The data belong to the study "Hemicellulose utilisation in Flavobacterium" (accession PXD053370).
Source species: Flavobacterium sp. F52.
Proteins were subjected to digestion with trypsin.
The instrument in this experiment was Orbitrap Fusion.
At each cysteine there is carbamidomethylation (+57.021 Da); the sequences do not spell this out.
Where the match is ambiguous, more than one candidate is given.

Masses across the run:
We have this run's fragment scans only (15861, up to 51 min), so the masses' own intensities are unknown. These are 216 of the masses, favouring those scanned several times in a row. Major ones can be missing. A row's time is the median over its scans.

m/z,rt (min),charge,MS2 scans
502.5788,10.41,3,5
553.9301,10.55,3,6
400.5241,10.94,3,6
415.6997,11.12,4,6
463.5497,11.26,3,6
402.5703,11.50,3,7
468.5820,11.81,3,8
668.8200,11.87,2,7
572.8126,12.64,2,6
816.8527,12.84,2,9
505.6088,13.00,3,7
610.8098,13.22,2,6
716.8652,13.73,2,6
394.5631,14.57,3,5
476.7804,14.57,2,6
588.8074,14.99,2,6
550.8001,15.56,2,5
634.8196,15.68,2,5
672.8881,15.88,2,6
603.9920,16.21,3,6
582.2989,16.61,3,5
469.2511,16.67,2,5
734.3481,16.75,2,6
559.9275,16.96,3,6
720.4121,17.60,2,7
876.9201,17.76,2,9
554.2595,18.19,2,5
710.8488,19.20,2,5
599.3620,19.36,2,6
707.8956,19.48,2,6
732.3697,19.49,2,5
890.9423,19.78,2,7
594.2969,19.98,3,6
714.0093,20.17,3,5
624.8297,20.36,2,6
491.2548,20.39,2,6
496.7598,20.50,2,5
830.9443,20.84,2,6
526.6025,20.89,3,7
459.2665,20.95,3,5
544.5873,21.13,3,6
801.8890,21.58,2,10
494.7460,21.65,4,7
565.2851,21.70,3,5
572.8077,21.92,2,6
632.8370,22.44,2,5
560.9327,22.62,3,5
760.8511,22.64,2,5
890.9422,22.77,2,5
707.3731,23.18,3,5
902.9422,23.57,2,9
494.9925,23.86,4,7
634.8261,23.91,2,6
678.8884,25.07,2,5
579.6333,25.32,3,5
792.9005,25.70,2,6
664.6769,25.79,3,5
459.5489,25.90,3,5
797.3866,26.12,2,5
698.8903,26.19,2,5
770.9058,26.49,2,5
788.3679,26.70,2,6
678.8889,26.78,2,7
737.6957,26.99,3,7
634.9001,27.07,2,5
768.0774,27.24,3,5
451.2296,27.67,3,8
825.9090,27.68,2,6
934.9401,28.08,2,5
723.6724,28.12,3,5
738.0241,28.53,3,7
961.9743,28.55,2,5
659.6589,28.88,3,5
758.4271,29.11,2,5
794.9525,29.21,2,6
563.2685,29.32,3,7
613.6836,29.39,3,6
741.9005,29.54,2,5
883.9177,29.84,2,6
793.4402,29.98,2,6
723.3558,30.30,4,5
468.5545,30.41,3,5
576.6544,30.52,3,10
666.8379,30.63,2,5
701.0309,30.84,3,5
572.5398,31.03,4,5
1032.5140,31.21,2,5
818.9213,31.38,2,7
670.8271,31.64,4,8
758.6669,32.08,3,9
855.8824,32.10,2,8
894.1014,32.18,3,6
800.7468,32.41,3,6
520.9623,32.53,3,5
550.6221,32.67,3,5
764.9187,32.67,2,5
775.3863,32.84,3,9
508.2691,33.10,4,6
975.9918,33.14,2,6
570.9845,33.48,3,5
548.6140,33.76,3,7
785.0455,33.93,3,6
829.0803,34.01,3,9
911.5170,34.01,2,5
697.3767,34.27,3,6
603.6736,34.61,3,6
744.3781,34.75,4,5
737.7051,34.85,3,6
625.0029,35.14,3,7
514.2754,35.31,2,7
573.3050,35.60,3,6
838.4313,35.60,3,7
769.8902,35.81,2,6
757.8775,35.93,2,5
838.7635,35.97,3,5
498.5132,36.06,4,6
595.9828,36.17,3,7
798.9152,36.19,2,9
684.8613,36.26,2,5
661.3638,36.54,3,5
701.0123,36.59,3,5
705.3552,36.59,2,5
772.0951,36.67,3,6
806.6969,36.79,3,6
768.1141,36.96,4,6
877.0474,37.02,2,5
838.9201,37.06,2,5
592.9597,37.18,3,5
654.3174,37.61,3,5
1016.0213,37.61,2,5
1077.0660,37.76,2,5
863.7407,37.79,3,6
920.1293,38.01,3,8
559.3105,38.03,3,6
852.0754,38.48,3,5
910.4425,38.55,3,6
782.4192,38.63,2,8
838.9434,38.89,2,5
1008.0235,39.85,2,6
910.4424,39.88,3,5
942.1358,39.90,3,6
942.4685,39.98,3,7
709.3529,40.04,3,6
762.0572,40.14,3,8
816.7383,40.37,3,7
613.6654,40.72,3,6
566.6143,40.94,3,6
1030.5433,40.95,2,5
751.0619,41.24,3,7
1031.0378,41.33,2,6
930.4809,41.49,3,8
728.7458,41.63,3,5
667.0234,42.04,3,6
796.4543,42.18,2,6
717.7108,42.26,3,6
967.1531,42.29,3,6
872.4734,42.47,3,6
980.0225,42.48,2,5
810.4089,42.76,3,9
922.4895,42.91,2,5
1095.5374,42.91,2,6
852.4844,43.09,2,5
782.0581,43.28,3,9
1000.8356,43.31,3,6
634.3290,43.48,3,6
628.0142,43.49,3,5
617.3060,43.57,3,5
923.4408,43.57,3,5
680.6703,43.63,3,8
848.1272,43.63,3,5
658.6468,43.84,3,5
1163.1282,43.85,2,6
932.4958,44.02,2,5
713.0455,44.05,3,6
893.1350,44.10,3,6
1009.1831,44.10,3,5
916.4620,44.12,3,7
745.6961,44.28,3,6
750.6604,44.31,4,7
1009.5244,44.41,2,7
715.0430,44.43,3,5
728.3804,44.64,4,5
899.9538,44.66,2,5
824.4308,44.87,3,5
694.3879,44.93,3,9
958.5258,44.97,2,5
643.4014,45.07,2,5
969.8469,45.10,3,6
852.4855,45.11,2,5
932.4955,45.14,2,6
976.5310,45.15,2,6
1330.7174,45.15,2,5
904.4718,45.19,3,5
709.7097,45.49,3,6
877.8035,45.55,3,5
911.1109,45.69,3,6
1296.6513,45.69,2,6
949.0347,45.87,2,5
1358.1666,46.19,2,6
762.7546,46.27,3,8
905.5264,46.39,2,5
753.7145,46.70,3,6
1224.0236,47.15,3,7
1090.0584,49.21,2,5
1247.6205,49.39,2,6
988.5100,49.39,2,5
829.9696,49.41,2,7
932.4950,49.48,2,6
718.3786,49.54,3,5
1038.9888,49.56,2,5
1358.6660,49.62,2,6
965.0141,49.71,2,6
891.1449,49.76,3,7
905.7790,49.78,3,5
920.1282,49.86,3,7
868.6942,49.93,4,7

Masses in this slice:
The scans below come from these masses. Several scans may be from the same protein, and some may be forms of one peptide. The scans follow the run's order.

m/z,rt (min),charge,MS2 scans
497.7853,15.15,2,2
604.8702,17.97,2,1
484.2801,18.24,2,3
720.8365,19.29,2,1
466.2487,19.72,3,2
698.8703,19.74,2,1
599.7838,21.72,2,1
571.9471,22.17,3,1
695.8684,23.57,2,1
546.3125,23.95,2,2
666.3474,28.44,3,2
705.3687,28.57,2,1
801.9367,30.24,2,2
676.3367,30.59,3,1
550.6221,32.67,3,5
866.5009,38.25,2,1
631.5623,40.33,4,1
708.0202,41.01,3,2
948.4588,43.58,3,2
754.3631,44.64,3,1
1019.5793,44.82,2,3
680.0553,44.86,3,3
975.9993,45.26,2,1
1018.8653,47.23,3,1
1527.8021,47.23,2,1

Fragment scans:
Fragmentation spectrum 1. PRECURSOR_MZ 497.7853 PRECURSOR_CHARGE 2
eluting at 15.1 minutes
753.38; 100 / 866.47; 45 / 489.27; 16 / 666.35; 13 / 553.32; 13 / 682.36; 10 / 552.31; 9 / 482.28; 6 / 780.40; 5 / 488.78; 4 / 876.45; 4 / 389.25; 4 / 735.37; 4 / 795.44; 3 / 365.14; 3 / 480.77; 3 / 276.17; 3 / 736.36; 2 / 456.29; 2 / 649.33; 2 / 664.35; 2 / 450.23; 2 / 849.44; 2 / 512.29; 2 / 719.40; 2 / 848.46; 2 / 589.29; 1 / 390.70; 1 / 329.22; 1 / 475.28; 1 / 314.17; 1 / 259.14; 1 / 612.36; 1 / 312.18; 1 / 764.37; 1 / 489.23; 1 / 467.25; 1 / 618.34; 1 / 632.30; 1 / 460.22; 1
Fragment matches:
  276.17 y2
  389.25 y3
  552.31 y4
  666.35 y5
  753.38 y6
  866.47 y7
  329.22 b3
  719.40 b6
  259.14 y2-NH3
  649.33 y5-NH3
  735.37 y6-H2O
  736.36 y6-NH3
  848.46 y7-H2O
  849.44 y7-NH3
  589.29 b5-NH3
  488.78 precursor-H2O 2+
  489.27 precursor-NH3 2+
  365.14 SNY internal
Peptide: KISNYITR [0.99]

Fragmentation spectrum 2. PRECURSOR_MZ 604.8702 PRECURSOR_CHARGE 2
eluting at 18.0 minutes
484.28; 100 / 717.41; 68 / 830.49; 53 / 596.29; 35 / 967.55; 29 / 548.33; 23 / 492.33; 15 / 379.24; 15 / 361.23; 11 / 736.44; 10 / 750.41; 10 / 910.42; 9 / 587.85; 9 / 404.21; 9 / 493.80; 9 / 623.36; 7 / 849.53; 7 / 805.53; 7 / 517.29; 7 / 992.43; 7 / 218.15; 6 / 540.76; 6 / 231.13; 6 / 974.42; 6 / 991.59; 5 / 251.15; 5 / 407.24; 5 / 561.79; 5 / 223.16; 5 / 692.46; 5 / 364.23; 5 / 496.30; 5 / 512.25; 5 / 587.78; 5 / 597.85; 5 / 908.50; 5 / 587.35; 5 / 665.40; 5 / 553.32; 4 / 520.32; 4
Fragment matches:
  218.15 y2
  404.21 y4
  517.29 y5
  717.41 y7
  830.49 y8
  967.55 y9
  484.28 y9 2+
  548.33 y10 2+
  379.24 b3
  492.33 b4
  692.46 b6
  805.53 b7
  991.59 b9
  496.30 b9 2+
  407.24 y8-NH3 2+
  361.23 b3-H2O
  223.16 HL-CO internal
  251.15 HL internal
  364.23 HLI internal
Peptide: LKHLISIGEAK [0.99]

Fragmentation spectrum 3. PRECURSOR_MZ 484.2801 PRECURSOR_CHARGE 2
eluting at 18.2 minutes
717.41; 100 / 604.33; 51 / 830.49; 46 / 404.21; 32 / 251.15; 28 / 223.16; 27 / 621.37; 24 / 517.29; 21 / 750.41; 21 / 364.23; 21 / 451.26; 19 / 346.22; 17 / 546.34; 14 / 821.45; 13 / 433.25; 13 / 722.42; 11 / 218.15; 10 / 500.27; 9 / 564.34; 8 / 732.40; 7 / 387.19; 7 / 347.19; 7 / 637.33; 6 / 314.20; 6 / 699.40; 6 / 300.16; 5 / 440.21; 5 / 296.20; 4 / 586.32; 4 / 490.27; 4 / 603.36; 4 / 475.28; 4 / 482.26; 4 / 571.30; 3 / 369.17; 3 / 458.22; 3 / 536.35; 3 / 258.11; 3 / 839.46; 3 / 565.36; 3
Compared with scan 2, the neutral mass is about 241.18 Da lighter. The peaks in common include scan 2's y4, y5, y7 and y8. Moved by the same mass: scan 2's b4 to 251.15 (b2 here), b6 to 451.26 (b4 here), b7 to 564.34 (b5 here), b9 to 750.41 (b7 here).
Fragment matches:
  347.19 y3
  404.21 y4
  517.29 y5
  604.33 y6
  717.41 y7
  830.49 y8
  251.15 b2
  364.23 b3
  451.26 b4
  564.34 b5
  621.37 b6
  750.41 b7
  821.45 b8
  387.19 y4-NH3
  500.27 y5-NH3
  586.32 y6-H2O
  699.40 y7-H2O
  346.22 b3-H2O
  433.25 b4-H2O
  546.34 b5-H2O
  603.36 b6-H2O
  732.40 b7-H2O
  223.16 a2
  536.35 a5
  722.42 a7
  475.28 precursor-H2O 2+
  258.11 GEA internal
  296.20 LIS-H2O internal
  300.16 IGE internal
  314.20 LIS internal
Peptide: HLISIGEAK [0.99]

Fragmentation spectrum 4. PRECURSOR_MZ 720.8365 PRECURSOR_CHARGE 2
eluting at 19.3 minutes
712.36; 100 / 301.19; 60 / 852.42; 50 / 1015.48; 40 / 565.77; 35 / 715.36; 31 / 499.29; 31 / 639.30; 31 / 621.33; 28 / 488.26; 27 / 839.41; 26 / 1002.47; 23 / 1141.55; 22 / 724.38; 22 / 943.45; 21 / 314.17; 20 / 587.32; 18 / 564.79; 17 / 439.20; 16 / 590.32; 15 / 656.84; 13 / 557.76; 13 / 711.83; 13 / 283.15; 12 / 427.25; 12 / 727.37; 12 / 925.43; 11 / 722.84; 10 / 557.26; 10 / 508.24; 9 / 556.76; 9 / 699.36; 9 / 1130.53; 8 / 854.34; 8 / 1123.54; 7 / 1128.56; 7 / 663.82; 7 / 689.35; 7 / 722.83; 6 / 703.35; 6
Fragment matches:
  488.26 y5
  587.32 y6
  724.38 y7
  839.41 y8
  1002.47 y9
  1130.53 y10
  565.77 y10 2+
  639.30 y11 2+
  439.20 b3
  854.34 b6
  556.76 y10-H2O 2+
  557.26 y10-NH3 2+
  283.15 a2
  711.83 precursor-H2O 2+
  557.76 y10-NH3 2+ M+1
Peptide: YFQYDHVGQGAR [0.99]

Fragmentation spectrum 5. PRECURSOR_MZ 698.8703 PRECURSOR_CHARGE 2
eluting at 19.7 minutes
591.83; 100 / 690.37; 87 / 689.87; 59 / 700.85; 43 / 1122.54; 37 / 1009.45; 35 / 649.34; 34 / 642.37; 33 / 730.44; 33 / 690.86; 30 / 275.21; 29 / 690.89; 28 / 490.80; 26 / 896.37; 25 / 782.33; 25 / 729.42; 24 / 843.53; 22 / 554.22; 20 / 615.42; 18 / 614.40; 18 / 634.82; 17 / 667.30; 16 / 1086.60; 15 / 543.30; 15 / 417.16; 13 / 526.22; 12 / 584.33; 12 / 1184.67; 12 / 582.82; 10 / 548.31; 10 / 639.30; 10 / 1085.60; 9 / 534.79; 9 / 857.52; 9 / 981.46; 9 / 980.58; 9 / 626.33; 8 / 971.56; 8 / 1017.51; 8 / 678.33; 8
Fragment matches:
  275.21 y2
  615.42 y5
  730.44 y6
  843.53 y7
  980.58 y8
  490.80 y8 2+
  548.31 y9 2+
  591.83 y10 2+
  649.34 y11 2+
  417.16 b4
  554.22 b5
  667.30 b6
  782.33 b7
  896.37 b8
  1009.45 b9
  1122.54 b10
  582.82 y10-H2O 2+
  526.22 a5
  639.30 a6
  981.46 a9
  689.87 precursor-H2O 2+
  690.37 precursor-NH3 2+
Peptide: VDSDHIDNLIKK [0.99]

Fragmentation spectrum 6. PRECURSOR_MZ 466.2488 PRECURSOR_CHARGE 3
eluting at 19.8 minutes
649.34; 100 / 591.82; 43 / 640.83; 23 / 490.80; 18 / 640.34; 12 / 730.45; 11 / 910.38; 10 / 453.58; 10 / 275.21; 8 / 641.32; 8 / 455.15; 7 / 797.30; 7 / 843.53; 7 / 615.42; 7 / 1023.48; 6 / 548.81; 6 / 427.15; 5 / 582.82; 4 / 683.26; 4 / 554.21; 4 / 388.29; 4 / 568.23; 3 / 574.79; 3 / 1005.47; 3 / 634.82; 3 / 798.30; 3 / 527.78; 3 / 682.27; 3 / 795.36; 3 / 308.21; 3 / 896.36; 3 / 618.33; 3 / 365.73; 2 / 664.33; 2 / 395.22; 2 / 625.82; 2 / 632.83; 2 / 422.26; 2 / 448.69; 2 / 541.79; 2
Same neutral mass as scan 5, at another charge and at about the same time. Recurring here: scan 5's b8, y2, y5, y6, y7, y8 2+, y10 2+ and y11 2+.
Fragment matches:
  275.21 y2
  388.29 y3
  615.42 y5
  308.21 y5 2+
  730.45 y6
  365.73 y6 2+
  843.53 y7
  422.26 y7 2+
  490.80 y8 2+
  591.82 y10 2+
  649.34 y11 2+
  554.21 b5
  896.36 b8
  448.69 b8 2+
  625.82 b11 2+
  582.82 y10-H2O 2+
  640.34 y11-H2O 2+
  640.83 y11-NH3 2+
  455.15 DSDH internal
Peptide: VDSDHIDNLIKK [0.99]

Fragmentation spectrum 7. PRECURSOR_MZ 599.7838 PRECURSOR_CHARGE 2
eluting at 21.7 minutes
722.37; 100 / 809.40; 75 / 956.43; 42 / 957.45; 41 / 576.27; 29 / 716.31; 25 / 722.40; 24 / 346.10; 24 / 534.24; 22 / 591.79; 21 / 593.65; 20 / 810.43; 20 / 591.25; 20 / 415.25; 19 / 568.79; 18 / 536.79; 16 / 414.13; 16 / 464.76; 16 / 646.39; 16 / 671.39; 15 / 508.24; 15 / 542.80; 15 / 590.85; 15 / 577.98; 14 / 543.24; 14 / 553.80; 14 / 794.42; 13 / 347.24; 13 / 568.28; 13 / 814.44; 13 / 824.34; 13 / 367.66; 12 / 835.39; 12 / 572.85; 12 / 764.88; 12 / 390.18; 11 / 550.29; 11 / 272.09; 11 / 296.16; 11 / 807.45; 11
Fragment matches:
  722.37 y6
  809.40 y7
  956.43 y8
  543.24 y9 2+
  390.18 b3
  534.24 y9-H2O 2+
Peptide: LEM[Oxidation]SPYDLSK [0.90]

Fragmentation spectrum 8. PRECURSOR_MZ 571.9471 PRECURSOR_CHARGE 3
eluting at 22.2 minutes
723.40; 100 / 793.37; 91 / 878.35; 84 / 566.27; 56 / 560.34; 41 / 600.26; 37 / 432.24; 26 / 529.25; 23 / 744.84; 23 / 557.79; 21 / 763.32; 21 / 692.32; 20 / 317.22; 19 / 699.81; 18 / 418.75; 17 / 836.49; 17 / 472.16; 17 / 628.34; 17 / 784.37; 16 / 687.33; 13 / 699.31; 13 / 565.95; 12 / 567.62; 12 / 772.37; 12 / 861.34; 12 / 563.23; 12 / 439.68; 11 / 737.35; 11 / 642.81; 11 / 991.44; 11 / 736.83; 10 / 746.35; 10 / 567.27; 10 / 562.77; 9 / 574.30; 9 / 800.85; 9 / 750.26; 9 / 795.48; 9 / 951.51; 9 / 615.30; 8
Fragment matches:
  317.22 y3
  432.24 y4
  560.34 y5
  723.40 y6
  836.49 y7
  418.75 y7 2+
  951.51 y8
  557.79 y9 2+
  615.30 y10 2+
  687.33 y12 2+
  744.84 y13 2+
  793.37 y14 2+
  529.25 y14 3+
  600.26 b6
  763.32 b7
  878.35 b8
  439.68 b8 2+
  991.44 b9
  699.31 b12 2+
  784.37 b14 2+
  565.95 precursor-H2O 3+
  566.27 precursor-NH3 3+
  472.16 PDGSD internal
  699.81 b12 2+ M+1
Peptide: KPDGSDYDIYKDGLK [0.99]

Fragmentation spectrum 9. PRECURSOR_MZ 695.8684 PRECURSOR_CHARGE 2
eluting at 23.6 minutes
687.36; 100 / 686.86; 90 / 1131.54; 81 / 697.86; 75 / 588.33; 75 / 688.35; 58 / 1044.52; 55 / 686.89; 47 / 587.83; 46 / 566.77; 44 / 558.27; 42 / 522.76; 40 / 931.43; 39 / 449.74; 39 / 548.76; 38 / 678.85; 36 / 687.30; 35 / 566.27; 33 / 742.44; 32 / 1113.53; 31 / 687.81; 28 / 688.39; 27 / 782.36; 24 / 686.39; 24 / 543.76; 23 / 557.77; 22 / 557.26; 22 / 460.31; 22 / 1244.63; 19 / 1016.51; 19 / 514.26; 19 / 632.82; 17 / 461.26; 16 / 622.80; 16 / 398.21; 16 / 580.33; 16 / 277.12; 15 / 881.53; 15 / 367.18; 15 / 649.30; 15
Fragment matches:
  460.31 y4
  742.44 y7
  587.83 y10 2+
  649.30 b5
  931.43 b8
  1044.52 b9
  522.76 b9 2+
  1131.54 b10
  566.27 b10 2+
  1244.63 b11
  881.53 y8-NH3
  1113.53 b10-H2O
  557.26 b10-H2O 2+
  557.77 b10-NH3 2+
  1016.51 a9
  686.86 precursor-H2O 2+
  687.36 precursor-NH3 2+
  277.12 EF internal
  566.77 b10 2+ M+1
Peptide: SEFERPANLSIK [0.99]

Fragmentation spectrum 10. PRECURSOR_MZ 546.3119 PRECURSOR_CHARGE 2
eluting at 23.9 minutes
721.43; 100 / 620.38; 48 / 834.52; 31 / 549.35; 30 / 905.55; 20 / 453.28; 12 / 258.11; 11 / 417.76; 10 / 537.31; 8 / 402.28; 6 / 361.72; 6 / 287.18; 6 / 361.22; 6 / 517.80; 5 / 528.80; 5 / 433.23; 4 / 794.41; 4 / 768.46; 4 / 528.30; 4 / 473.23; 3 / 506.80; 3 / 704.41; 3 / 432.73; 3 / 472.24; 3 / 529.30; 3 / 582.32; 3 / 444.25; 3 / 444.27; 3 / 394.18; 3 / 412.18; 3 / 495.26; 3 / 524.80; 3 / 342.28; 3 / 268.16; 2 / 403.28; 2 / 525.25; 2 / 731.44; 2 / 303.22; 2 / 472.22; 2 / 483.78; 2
Fragment matches:
  303.22 y2
  402.28 y3
  549.35 y4
  620.38 y5
  721.43 y6
  361.22 y6 2+
  834.52 y7
  417.76 y7 2+
  905.55 y8
  453.28 y8 2+
  517.80 y9 2+
  258.11 b3
  472.24 b5
  704.41 y6-NH3
  444.27 y8-H2O 2+
  537.31 precursor-H2O 2+
Peptide: GEALTAFVKR [0.99]

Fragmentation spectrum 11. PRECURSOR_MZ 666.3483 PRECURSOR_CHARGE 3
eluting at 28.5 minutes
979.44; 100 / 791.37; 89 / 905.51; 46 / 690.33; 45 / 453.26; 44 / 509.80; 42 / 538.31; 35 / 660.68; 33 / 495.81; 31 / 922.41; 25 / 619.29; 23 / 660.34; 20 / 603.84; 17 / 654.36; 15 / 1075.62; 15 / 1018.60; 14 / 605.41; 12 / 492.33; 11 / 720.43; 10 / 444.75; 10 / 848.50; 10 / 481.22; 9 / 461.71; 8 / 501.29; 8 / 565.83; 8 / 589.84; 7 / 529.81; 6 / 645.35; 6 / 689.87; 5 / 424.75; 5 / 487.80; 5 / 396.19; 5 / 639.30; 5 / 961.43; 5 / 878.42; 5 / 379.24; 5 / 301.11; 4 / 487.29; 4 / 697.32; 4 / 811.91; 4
Fragment matches:
  619.29 y5
  690.33 y6
  791.37 y7
  396.19 y7 2+
  922.41 y8
  461.71 y8 2+
  979.44 y9
  639.30 y12 2+
  878.42 y16 2+
  379.24 b3
  492.33 b4
  605.41 b5
  720.43 b6
  848.50 b7
  424.75 b7 2+
  905.51 b8
  453.26 b8 2+
  1018.60 b9
  509.80 b9 2+
  1075.62 b10
  538.31 b10 2+
  603.84 b11 2+
  654.36 b12 2+
  689.87 b13 2+
  811.91 b15 2+
  961.43 y9-H2O
  481.22 y9-H2O 2+
  444.75 b8-NH3 2+
  501.29 b9-NH3 2+
  529.81 b10-NH3 2+
  645.35 b12-H2O 2+
  660.34 precursor-H2O 3+
  660.68 precursor-NH3 3+
  301.11 DQG internal
Peptide: KIHIIDQGLGMTADEVEK [0.99]

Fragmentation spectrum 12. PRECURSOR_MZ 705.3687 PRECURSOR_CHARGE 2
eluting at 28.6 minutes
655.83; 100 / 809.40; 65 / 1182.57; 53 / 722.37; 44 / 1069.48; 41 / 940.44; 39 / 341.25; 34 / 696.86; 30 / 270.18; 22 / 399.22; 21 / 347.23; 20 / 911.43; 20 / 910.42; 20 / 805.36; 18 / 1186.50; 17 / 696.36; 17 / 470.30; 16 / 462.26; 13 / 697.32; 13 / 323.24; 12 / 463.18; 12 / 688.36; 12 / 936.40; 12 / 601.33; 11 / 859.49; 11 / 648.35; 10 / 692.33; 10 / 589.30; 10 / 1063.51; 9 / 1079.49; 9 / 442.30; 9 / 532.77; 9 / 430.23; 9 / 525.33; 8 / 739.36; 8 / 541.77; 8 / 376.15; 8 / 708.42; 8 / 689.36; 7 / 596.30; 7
Fragment matches:
  347.23 y3
  462.26 y4
  722.37 y6
  809.40 y7
  940.44 y8
  1069.48 y9
  1182.57 y10
  655.83 y11 2+
  341.25 b3
  470.30 b4
  601.33 b5
  688.36 b6
  1063.51 b9
  323.24 b3-H2O
  442.30 a4
  696.36 precursor-H2O 2+
  696.86 precursor-NH3 2+
  376.15 PYD internal
  463.18 SPYD internal
Peptide: VKLEMSPYDLSK [0.99]

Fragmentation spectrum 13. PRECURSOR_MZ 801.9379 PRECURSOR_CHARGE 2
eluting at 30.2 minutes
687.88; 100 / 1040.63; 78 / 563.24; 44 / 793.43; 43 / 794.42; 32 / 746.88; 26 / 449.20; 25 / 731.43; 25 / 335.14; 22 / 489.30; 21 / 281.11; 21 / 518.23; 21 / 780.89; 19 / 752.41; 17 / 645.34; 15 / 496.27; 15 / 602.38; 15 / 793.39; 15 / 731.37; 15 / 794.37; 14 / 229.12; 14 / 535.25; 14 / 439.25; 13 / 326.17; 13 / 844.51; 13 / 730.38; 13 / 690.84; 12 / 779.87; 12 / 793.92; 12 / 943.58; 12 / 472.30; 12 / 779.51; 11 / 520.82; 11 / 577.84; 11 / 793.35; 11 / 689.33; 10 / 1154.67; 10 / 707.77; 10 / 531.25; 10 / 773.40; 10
Fragment matches:
  489.30 y4
  943.58 y8
  472.30 y8 2+
  1040.63 y9
  520.82 y9 2+
  1154.67 y10
  577.84 y10 2+
  687.88 y12 2+
  752.41 y13 2+
  229.12 b2
  449.20 b4
  563.24 b5
  773.40 b7
  535.25 a5
  793.43 precursor-NH3 2+
  335.14 YGN internal
Peptide: VEYGNPIIEVKVDK [0.99]

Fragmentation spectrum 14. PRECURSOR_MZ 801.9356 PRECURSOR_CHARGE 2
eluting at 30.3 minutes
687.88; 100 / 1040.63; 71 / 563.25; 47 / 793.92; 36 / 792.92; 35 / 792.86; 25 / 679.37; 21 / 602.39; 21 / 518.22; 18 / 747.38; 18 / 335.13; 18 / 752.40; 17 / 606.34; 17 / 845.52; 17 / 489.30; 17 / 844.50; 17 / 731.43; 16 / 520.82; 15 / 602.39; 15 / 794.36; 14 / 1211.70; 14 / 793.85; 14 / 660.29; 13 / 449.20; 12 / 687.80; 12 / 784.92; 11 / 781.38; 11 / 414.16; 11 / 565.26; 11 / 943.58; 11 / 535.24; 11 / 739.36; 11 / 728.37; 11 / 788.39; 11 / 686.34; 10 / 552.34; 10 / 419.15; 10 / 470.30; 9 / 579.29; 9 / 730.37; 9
Same precursor as scan 13 and at about the same time. Shared peaks include scan 13's b4, b5, y4, y8, y9, y9 2+, y12 2+ and y13 2+.
Fragment matches:
  489.30 y4
  943.58 y8
  1040.63 y9
  520.82 y9 2+
  1211.70 y11
  606.34 y11 2+
  687.88 y12 2+
  752.40 y13 2+
  449.20 b4
  563.25 b5
  660.29 b6
  679.37 y12-NH3 2+
  535.24 a5
  792.92 precursor-H2O 2+
  335.13 YGN internal
  470.30 IEVK internal
  552.34 PIIEV internal
Peptide: VEYGNPIIEVKVDK [0.99]

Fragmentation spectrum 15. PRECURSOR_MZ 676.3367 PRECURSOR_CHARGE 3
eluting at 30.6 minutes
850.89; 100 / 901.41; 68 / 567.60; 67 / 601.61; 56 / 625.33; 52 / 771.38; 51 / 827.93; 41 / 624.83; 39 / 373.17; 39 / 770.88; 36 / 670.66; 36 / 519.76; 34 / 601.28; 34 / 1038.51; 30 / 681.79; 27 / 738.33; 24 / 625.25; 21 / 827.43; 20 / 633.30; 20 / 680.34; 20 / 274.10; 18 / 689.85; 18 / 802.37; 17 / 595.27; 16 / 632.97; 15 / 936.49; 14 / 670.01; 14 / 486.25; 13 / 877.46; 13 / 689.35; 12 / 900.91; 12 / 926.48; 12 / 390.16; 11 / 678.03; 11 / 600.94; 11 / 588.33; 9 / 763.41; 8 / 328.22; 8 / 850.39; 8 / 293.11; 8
Fragment matches: no assignments
Peptide: not identified

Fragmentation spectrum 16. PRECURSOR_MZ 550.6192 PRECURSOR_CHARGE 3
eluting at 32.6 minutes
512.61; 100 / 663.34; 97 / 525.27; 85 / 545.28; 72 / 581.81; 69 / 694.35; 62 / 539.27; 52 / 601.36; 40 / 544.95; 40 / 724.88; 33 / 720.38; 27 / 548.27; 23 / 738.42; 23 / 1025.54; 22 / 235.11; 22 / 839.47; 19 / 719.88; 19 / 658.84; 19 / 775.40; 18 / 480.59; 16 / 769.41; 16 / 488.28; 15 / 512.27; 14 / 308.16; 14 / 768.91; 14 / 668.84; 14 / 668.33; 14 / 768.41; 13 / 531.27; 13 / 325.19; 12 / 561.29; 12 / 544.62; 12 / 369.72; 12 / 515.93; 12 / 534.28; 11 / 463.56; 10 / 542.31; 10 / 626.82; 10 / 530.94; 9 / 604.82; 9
Fragment matches:
  488.28 y4
  601.36 y5
  738.42 y6
  369.72 y6 2+
  839.47 y7
  1025.54 y8
  581.81 y9 2+
  663.34 y10 2+
  719.88 y11 2+
  768.41 y12 2+
  512.61 y12 3+
  325.19 b3
  308.16 b3-NH3
  694.35 b11-NH3 2+
  544.62 precursor-H2O 3+
  544.95 precursor-NH3 3+
  545.28 precursor-NH3 3+ M+1
  720.38 y11 2+ M+1
  768.91 y12 2+ M+1
  769.41 y12 2+ M+2
Peptide: NPLYHWTHLELAR [0.99]

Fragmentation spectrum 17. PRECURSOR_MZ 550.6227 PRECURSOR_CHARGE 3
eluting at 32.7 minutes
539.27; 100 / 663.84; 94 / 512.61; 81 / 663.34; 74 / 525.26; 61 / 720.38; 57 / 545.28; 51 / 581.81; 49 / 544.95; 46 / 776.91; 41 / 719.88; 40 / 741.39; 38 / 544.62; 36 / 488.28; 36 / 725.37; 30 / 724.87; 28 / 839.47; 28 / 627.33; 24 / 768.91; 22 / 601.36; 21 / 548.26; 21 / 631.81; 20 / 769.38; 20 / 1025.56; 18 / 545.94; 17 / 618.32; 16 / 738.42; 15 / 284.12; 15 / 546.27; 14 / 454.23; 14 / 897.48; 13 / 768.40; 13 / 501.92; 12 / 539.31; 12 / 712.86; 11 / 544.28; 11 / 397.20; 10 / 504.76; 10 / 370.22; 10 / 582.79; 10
The same precursor as scan 16 and at about the same time. Shared peaks include scan 16's y6, y7, y8, y9 2+, y10 2+, y11 2+, y12 2+ and y12 3+.
Fragment matches:
  488.28 y4
  601.36 y5
  738.42 y6
  839.47 y7
  1025.56 y8
  581.81 y9 2+
  663.34 y10 2+
  719.88 y11 2+
  768.40 y12 2+
  512.61 y12 3+
  504.76 y8-NH3 2+
  544.62 precursor-H2O 3+
  544.95 precursor-NH3 3+
  545.28 precursor-NH3 3+ M+1
  663.84 y10 2+ M+1
  720.38 y11 2+ M+1
  768.91 y12 2+ M+1
Peptide: NPLYHWTHLELAR [0.99]

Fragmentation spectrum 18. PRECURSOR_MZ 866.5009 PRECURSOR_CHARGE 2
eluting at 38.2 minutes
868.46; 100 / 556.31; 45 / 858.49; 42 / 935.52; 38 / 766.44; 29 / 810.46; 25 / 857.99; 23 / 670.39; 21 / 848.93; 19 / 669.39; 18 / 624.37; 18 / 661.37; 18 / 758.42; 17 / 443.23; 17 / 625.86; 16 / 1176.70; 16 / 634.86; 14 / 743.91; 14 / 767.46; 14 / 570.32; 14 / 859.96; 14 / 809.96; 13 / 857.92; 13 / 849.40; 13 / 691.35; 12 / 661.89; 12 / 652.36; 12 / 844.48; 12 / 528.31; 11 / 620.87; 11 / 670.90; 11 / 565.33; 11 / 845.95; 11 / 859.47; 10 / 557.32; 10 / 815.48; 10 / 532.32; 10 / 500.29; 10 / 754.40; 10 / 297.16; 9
Fragment matches:
  565.33 y5
  935.52 y9
  532.32 y10 2+
  1176.70 y11
  766.44 y14 2+
  809.96 y15 2+
  443.23 b4
  556.31 b5
  669.39 b6
  634.86 b12 2+
  670.39 b13 2+
  743.91 b14 2+
  652.36 b6-NH3
  625.86 b12-H2O 2+
  661.37 b13-H2O 2+
  528.31 a5
  857.99 precursor-NH3 2+
  810.46 y15 2+ M+1
  858.49 precursor-NH3 2+ M+1
Peptide: LSQNLLKGEALTAFVK [0.99]

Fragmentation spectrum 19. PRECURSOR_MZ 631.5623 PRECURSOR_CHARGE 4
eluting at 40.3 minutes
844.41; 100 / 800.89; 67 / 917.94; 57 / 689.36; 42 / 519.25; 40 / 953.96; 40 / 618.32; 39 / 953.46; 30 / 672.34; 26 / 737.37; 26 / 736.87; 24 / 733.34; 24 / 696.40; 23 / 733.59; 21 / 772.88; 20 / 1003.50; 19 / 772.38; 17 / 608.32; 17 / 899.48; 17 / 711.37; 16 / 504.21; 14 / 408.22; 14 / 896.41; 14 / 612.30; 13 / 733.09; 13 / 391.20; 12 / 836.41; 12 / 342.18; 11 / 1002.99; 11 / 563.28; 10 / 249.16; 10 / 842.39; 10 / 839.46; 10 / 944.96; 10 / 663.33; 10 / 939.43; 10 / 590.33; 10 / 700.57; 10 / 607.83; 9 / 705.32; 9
Fragment matches:
  711.37 y6
  839.46 y7
  607.83 y10 2+
  672.34 y11 2+
  736.87 y12 2+
  772.38 y13 2+
  800.89 y14 2+
  844.41 y15 2+
  563.28 y15 3+
  917.94 y16 2+
  612.30 y16 3+
  953.46 y17 2+
  1002.99 y18 2+
  391.20 b3
  519.25 b4
  618.32 b5
  689.36 b6
  663.33 y11-H2O 2+
  249.16 a2
  590.33 a5
  342.18 NQV internal
  737.37 y12 2+ M+1
  772.88 y13 2+ M+1
  953.96 y17 2+ M+1
  1003.50 y18 2+ M+1
Peptide: YINQVAFSGAEEFLDKYKDSAK [0.99]

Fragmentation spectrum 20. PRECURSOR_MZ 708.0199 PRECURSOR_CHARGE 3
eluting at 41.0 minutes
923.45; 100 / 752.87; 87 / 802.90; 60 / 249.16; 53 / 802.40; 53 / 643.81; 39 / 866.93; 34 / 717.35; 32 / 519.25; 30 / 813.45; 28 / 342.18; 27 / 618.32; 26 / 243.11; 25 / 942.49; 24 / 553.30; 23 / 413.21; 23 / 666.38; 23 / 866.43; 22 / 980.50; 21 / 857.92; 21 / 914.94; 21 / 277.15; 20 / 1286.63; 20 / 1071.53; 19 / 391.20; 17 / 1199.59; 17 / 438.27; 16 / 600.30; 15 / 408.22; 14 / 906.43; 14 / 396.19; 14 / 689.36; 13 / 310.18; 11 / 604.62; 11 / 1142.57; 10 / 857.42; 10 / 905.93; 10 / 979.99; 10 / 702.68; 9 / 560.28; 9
Against scan 19, the neutral mass is about 401.18 Da lighter. Recurring here: scan 19's b3, b4, b5 and b6. Shifted by that mass, divided by the ion's charge: that scan's y6 to 310.18 (y2 here), y7 to 438.27 (y3 here), y14 2+ to 600.30 (y10 2+ here), y15 2+ to 643.81 (y11 2+ here), y16 2+ to 717.35 (y12 2+ here).
Fragment matches:
  310.18 y2
  438.27 y3
  553.30 y4
  666.38 y5
  813.45 y6
  942.49 y7
  1071.53 y8
  1142.57 y9
  1199.59 y10
  600.30 y10 2+
  1286.63 y11
  643.81 y11 2+
  717.35 y12 2+
  752.87 y13 2+
  802.40 y14 2+
  866.43 y15 2+
  979.99 y17 2+
  277.15 b2
  391.20 b3
  519.25 b4
  618.32 b5
  689.36 b6
  923.45 b8
  857.42 y15-H2O 2+
  857.92 y15-NH3 2+
  914.94 y16-NH3 2+
  906.43 b8-NH3
  249.16 a2
  243.11 NQ internal
  342.18 NQV internal
  413.21 NQVA internal
  802.90 y14 2+ M+1
  866.93 y15 2+ M+1
  980.50 y17 2+ M+1
Peptide: YINQVAFSGAEEFLDKYK [0.99]

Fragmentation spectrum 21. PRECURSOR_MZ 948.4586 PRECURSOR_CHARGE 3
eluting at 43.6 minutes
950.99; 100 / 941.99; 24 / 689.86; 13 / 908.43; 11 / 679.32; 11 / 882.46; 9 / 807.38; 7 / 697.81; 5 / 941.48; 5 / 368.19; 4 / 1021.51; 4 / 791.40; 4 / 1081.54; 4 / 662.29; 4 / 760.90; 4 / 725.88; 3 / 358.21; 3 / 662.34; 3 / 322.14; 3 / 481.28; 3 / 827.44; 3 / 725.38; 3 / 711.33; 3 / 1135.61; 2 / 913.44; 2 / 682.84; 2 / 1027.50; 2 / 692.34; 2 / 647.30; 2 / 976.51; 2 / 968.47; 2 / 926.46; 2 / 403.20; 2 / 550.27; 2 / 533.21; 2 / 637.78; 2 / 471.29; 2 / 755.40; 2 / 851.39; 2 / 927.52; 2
Fragment matches:
  679.32 y5
  807.38 y6
  908.43 y7
  1021.51 y8
  689.86 y11 2+
  725.38 y12 2+
  760.90 y13 2+
  322.14 b3
  662.34 b6
  791.40 b7
  662.29 y5-NH3
  403.20 b4-H2O
  358.21 PFI internal
  368.19 QAAP internal
  471.29 PFII internal
  725.88 y12 2+ M+1
Peptide: AYSVQLEAMDSQAAPFIITQPEFMR [0.90]

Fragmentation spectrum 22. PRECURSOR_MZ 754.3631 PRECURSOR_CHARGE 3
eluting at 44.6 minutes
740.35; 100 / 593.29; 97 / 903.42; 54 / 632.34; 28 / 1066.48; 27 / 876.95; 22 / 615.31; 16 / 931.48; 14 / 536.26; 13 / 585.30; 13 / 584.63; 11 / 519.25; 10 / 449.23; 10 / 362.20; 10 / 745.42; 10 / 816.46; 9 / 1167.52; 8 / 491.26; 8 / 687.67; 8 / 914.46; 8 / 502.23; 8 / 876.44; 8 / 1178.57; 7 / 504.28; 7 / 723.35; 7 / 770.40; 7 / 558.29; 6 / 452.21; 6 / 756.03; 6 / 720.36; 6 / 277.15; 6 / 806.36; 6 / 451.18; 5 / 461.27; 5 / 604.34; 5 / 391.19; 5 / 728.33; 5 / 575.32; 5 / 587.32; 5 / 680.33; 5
Fragment matches:
  362.20 y3
  449.23 y4
  536.26 y5
  593.29 y6
  740.35 y7
  903.42 y8
  452.21 y8 2+
  1066.48 y9
  1167.52 y10
  519.25 b5
  632.34 b6
  745.42 b7
  816.46 b8
  931.48 b9
  806.36 y14-H2O 2+
  502.23 b5-NH3
  615.31 b6-NH3
  914.46 b9-NH3
  1178.57 b11-NH3
  491.26 a5
  604.34 a6
  277.15 YI internal
  391.19 INY internal
  451.18 ADYT internal
  461.27 YILA internal
  504.28 INYI internal
Peptide: GAINYILADYTYYFGSSSQK [0.99]

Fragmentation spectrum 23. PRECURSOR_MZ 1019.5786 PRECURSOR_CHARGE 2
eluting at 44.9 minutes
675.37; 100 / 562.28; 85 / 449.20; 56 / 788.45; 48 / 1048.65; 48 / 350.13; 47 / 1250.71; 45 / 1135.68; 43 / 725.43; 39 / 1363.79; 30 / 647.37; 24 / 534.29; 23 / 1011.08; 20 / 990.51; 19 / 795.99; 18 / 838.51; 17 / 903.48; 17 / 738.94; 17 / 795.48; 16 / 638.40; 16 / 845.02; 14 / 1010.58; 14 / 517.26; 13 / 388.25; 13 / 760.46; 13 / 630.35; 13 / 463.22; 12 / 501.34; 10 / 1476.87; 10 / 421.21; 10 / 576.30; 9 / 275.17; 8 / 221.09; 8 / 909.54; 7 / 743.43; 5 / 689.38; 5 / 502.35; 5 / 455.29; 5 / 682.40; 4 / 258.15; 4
Fragment matches:
  275.17 y2
  388.25 y3
  501.34 y4
  638.40 y5
  725.43 y6
  838.51 y7
  1048.65 y9
  1135.68 y10
  1250.71 y11
  1363.79 y12
  682.40 y12 2+
  1476.87 y13
  738.94 y13 2+
  795.48 y14 2+
  845.02 y15 2+
  909.54 y16 2+
  221.09 b2
  350.13 b3
  449.20 b4
  562.28 b5
  675.37 b6
  788.45 b7
  903.48 b8
  990.51 b9
  258.15 y2-NH3
  421.21 a4
  534.29 a5
  647.37 a6
  760.46 a7
  1010.58 precursor-H2O 2+
  455.29 EVLL internal
  795.99 y14 2+ M+1
  1011.08 precursor-H2O 2+ M+1
Peptide: GYEVLLLDSPIISHLIQK [0.99]

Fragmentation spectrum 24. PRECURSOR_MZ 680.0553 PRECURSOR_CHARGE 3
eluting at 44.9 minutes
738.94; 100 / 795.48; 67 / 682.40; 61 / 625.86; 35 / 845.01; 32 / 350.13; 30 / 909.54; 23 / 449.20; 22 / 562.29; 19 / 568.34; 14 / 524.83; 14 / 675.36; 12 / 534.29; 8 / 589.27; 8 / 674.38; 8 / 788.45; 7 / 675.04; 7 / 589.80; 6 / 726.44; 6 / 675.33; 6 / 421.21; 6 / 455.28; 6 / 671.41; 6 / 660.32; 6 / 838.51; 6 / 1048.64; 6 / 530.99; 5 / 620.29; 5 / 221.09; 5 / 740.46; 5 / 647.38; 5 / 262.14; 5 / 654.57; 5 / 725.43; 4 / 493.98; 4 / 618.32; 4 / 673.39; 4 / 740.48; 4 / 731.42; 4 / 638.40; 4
The same neutral mass as scan 23, in a different charge state and at about the same time. Recurring here: that scan's y6, y7, y9, y12 2+, y13 2+, y14 2+, y15 2+ and y16 2+.
Fragment matches:
  638.40 y5
  725.43 y6
  838.51 y7
  1048.64 y9
  524.83 y9 2+
  568.34 y10 2+
  625.86 y11 2+
  682.40 y12 2+
  738.94 y13 2+
  795.48 y14 2+
  845.01 y15 2+
  909.54 y16 2+
  221.09 b2
  350.13 b3
  449.20 b4
  562.29 b5
  675.36 b6
  788.45 b7
  673.39 y12-H2O 2+
  421.21 a4
  534.29 a5
  647.38 a6
  674.38 precursor-NH3 3+
  455.28 EVLL internal
Peptide: GYEVLLLDSPIISHLIQK [0.99]

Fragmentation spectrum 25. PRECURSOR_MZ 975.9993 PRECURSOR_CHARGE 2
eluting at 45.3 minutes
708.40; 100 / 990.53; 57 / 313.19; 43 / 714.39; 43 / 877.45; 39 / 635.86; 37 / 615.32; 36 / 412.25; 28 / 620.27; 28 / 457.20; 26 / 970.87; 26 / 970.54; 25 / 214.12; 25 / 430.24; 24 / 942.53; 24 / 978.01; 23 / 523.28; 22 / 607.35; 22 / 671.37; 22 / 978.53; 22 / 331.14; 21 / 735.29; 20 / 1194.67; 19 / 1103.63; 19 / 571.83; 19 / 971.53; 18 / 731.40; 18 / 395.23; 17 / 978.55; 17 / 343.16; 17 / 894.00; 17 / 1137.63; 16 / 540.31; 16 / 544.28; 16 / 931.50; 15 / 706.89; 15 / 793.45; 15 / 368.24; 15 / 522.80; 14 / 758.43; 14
Fragment matches:
  430.24 y3
  544.28 y4
  615.32 y5
  714.39 y6
  877.45 y7
  990.53 y8
  1103.63 y9
  214.12 b2
  343.16 b3
  457.20 b4
  620.27 b5
  735.29 b6
Peptide: NVENYDLLLYVANWPK [0.85]; NVENYDLILYVANWPK [0.15]
The sequence fits with Ile and with Leu.

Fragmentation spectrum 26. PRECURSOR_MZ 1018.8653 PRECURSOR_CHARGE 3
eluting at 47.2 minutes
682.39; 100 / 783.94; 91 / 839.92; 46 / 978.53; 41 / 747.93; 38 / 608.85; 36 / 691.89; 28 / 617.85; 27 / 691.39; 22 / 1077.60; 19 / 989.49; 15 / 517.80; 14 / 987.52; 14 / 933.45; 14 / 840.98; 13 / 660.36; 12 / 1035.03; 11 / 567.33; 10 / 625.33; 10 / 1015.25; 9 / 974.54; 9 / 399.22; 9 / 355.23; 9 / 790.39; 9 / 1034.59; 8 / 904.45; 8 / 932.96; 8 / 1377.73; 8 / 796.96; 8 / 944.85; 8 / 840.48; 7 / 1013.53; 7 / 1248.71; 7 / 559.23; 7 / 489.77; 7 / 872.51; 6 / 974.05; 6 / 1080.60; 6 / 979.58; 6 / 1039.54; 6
Fragment matches:
  978.53 y8
  489.77 y8 2+
  1077.60 y9
  355.23 b3
  987.52 b8
Peptide: IQLYQNQVYVTDNVEGIVPEFLTMLK [0.60]

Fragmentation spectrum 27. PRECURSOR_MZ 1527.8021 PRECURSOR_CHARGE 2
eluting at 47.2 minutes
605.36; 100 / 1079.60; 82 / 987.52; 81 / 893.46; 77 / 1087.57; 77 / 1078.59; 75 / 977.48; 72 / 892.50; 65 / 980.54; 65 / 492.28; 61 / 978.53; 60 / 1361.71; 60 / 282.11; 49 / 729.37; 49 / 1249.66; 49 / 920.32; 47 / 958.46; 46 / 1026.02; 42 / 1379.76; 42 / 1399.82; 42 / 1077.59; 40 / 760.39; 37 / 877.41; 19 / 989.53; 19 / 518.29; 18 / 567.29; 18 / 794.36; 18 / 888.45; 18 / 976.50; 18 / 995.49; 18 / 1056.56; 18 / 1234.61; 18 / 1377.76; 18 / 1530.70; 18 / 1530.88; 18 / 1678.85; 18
Fragment matches:
  492.28 y4
  605.36 y5
  978.53 y8
  1077.59 y9
  518.29 b4
  760.39 b6
  888.45 b7
  987.52 b8
  1249.66 b10
  1678.85 b14
  1026.02 y18-NH3 2+
Peptide: IQLYQNQVYVTDNVEGIVPEFLTMLK [0.90]

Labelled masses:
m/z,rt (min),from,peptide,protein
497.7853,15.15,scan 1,KISNYITR,Heat shock protein Hsp90 (A0A444VSM1)
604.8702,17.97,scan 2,LKHLISIGEAK,Heat shock protein Hsp90 (A0A444VSM1)
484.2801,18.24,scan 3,HLISIGEAK,Heat shock protein Hsp90 (A0A444VSM1)
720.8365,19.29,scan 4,YFQYDHVGQGAR,mrcA
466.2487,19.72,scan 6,VDSDHIDNLIKK,Heat shock protein Hsp90 (A0A444VSM1)
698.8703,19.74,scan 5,VDSDHIDNLIKK,Heat shock protein Hsp90 (A0A444VSM1)
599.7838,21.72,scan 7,LEM[Oxidation]SPYDLSK,infA
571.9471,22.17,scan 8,KPDGSDYDIYKDGLK,mrcA
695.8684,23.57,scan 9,SEFERPANLSIK,mrcA
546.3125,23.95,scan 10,GEALTAFVKR,Heat shock protein Hsp90 (A0A444VSM1)
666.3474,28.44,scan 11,KIHIIDQGLGMTADEVEK,Heat shock protein Hsp90 (A0A444VSM1)
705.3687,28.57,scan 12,VKLEMSPYDLSK,infA
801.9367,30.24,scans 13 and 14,VEYGNPIIEVKVDK,Heat shock protein Hsp90 (A0A444VSM1)
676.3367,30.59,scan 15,not assigned,-
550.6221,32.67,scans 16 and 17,NPLYHWTHLELAR,uxaC
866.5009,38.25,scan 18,LSQNLLKGEALTAFVK,Heat shock protein Hsp90 (A0A444VSM1)
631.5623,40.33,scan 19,YINQVAFSGAEEFLDKYKDSAK,Heat shock protein Hsp90 (A0A444VSM1)
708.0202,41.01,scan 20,YINQVAFSGAEEFLDKYK,Heat shock protein Hsp90 (A0A444VSM1)
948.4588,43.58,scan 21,AYSVQLEAMDSQAAPFIITQPEFMR,Heat shock protein Hsp90 (A0A444VSM1)
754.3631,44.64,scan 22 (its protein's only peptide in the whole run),GAINYILADYTYYFGSSSQK,Outer membrane protein beta-barrel domain-containing protein (A0A444VXW7) (rests on one peptide)
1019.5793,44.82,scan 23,GYEVLLLDSPIISHLIQK,Heat shock protein Hsp90 (A0A444VSM1)
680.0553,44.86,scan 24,GYEVLLLDSPIISHLIQK,Heat shock protein Hsp90 (A0A444VSM1)
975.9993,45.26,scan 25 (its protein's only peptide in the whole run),NVENYDLLLYVANWPK,Omega-amidase YafV (A0A444W100) (rests on one peptide)
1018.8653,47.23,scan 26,IQLYQNQVYVTDNVEGIVPEFLTMLK (uncertain),"Heat shock protein Hsp90 (A0A444VSM1), if the peptide is right"
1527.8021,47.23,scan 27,IQLYQNQVYVTDNVEGIVPEFLTMLK,Heat shock protein Hsp90 (A0A444VSM1)

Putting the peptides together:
- Scans 1, 2, 3, 5, 6, 10, 11, 13, 14, 18, 19, 20, 21, 23, 24 and 27: 13 peptides of Heat shock protein Hsp90 (NU08_4368, A0A444VSM1, Flavobacterium anhuiense). These scans cover residues 55-79, 83-122, 311-336, 361-368, 466-483, 496-507, 534-558 and 617-633 of its 639 residues. Scan 26 may belong here too.
- Scans 4, 8 and 9: 3 peptides of Penicillin-binding protein 1A (mrcA, A0AAC9CZG2, Flavobacterium anhuiense). These scans cover residues 296-310, 446-457 and 730-741 of its 766 residues.
- Scans 7 and 12: 2 peptides of Translation initiation factor IF-1 (infA, A0A1G5J834, Flavobacterium anhuiense). These scans cover residues 53-64 of its 71 residues.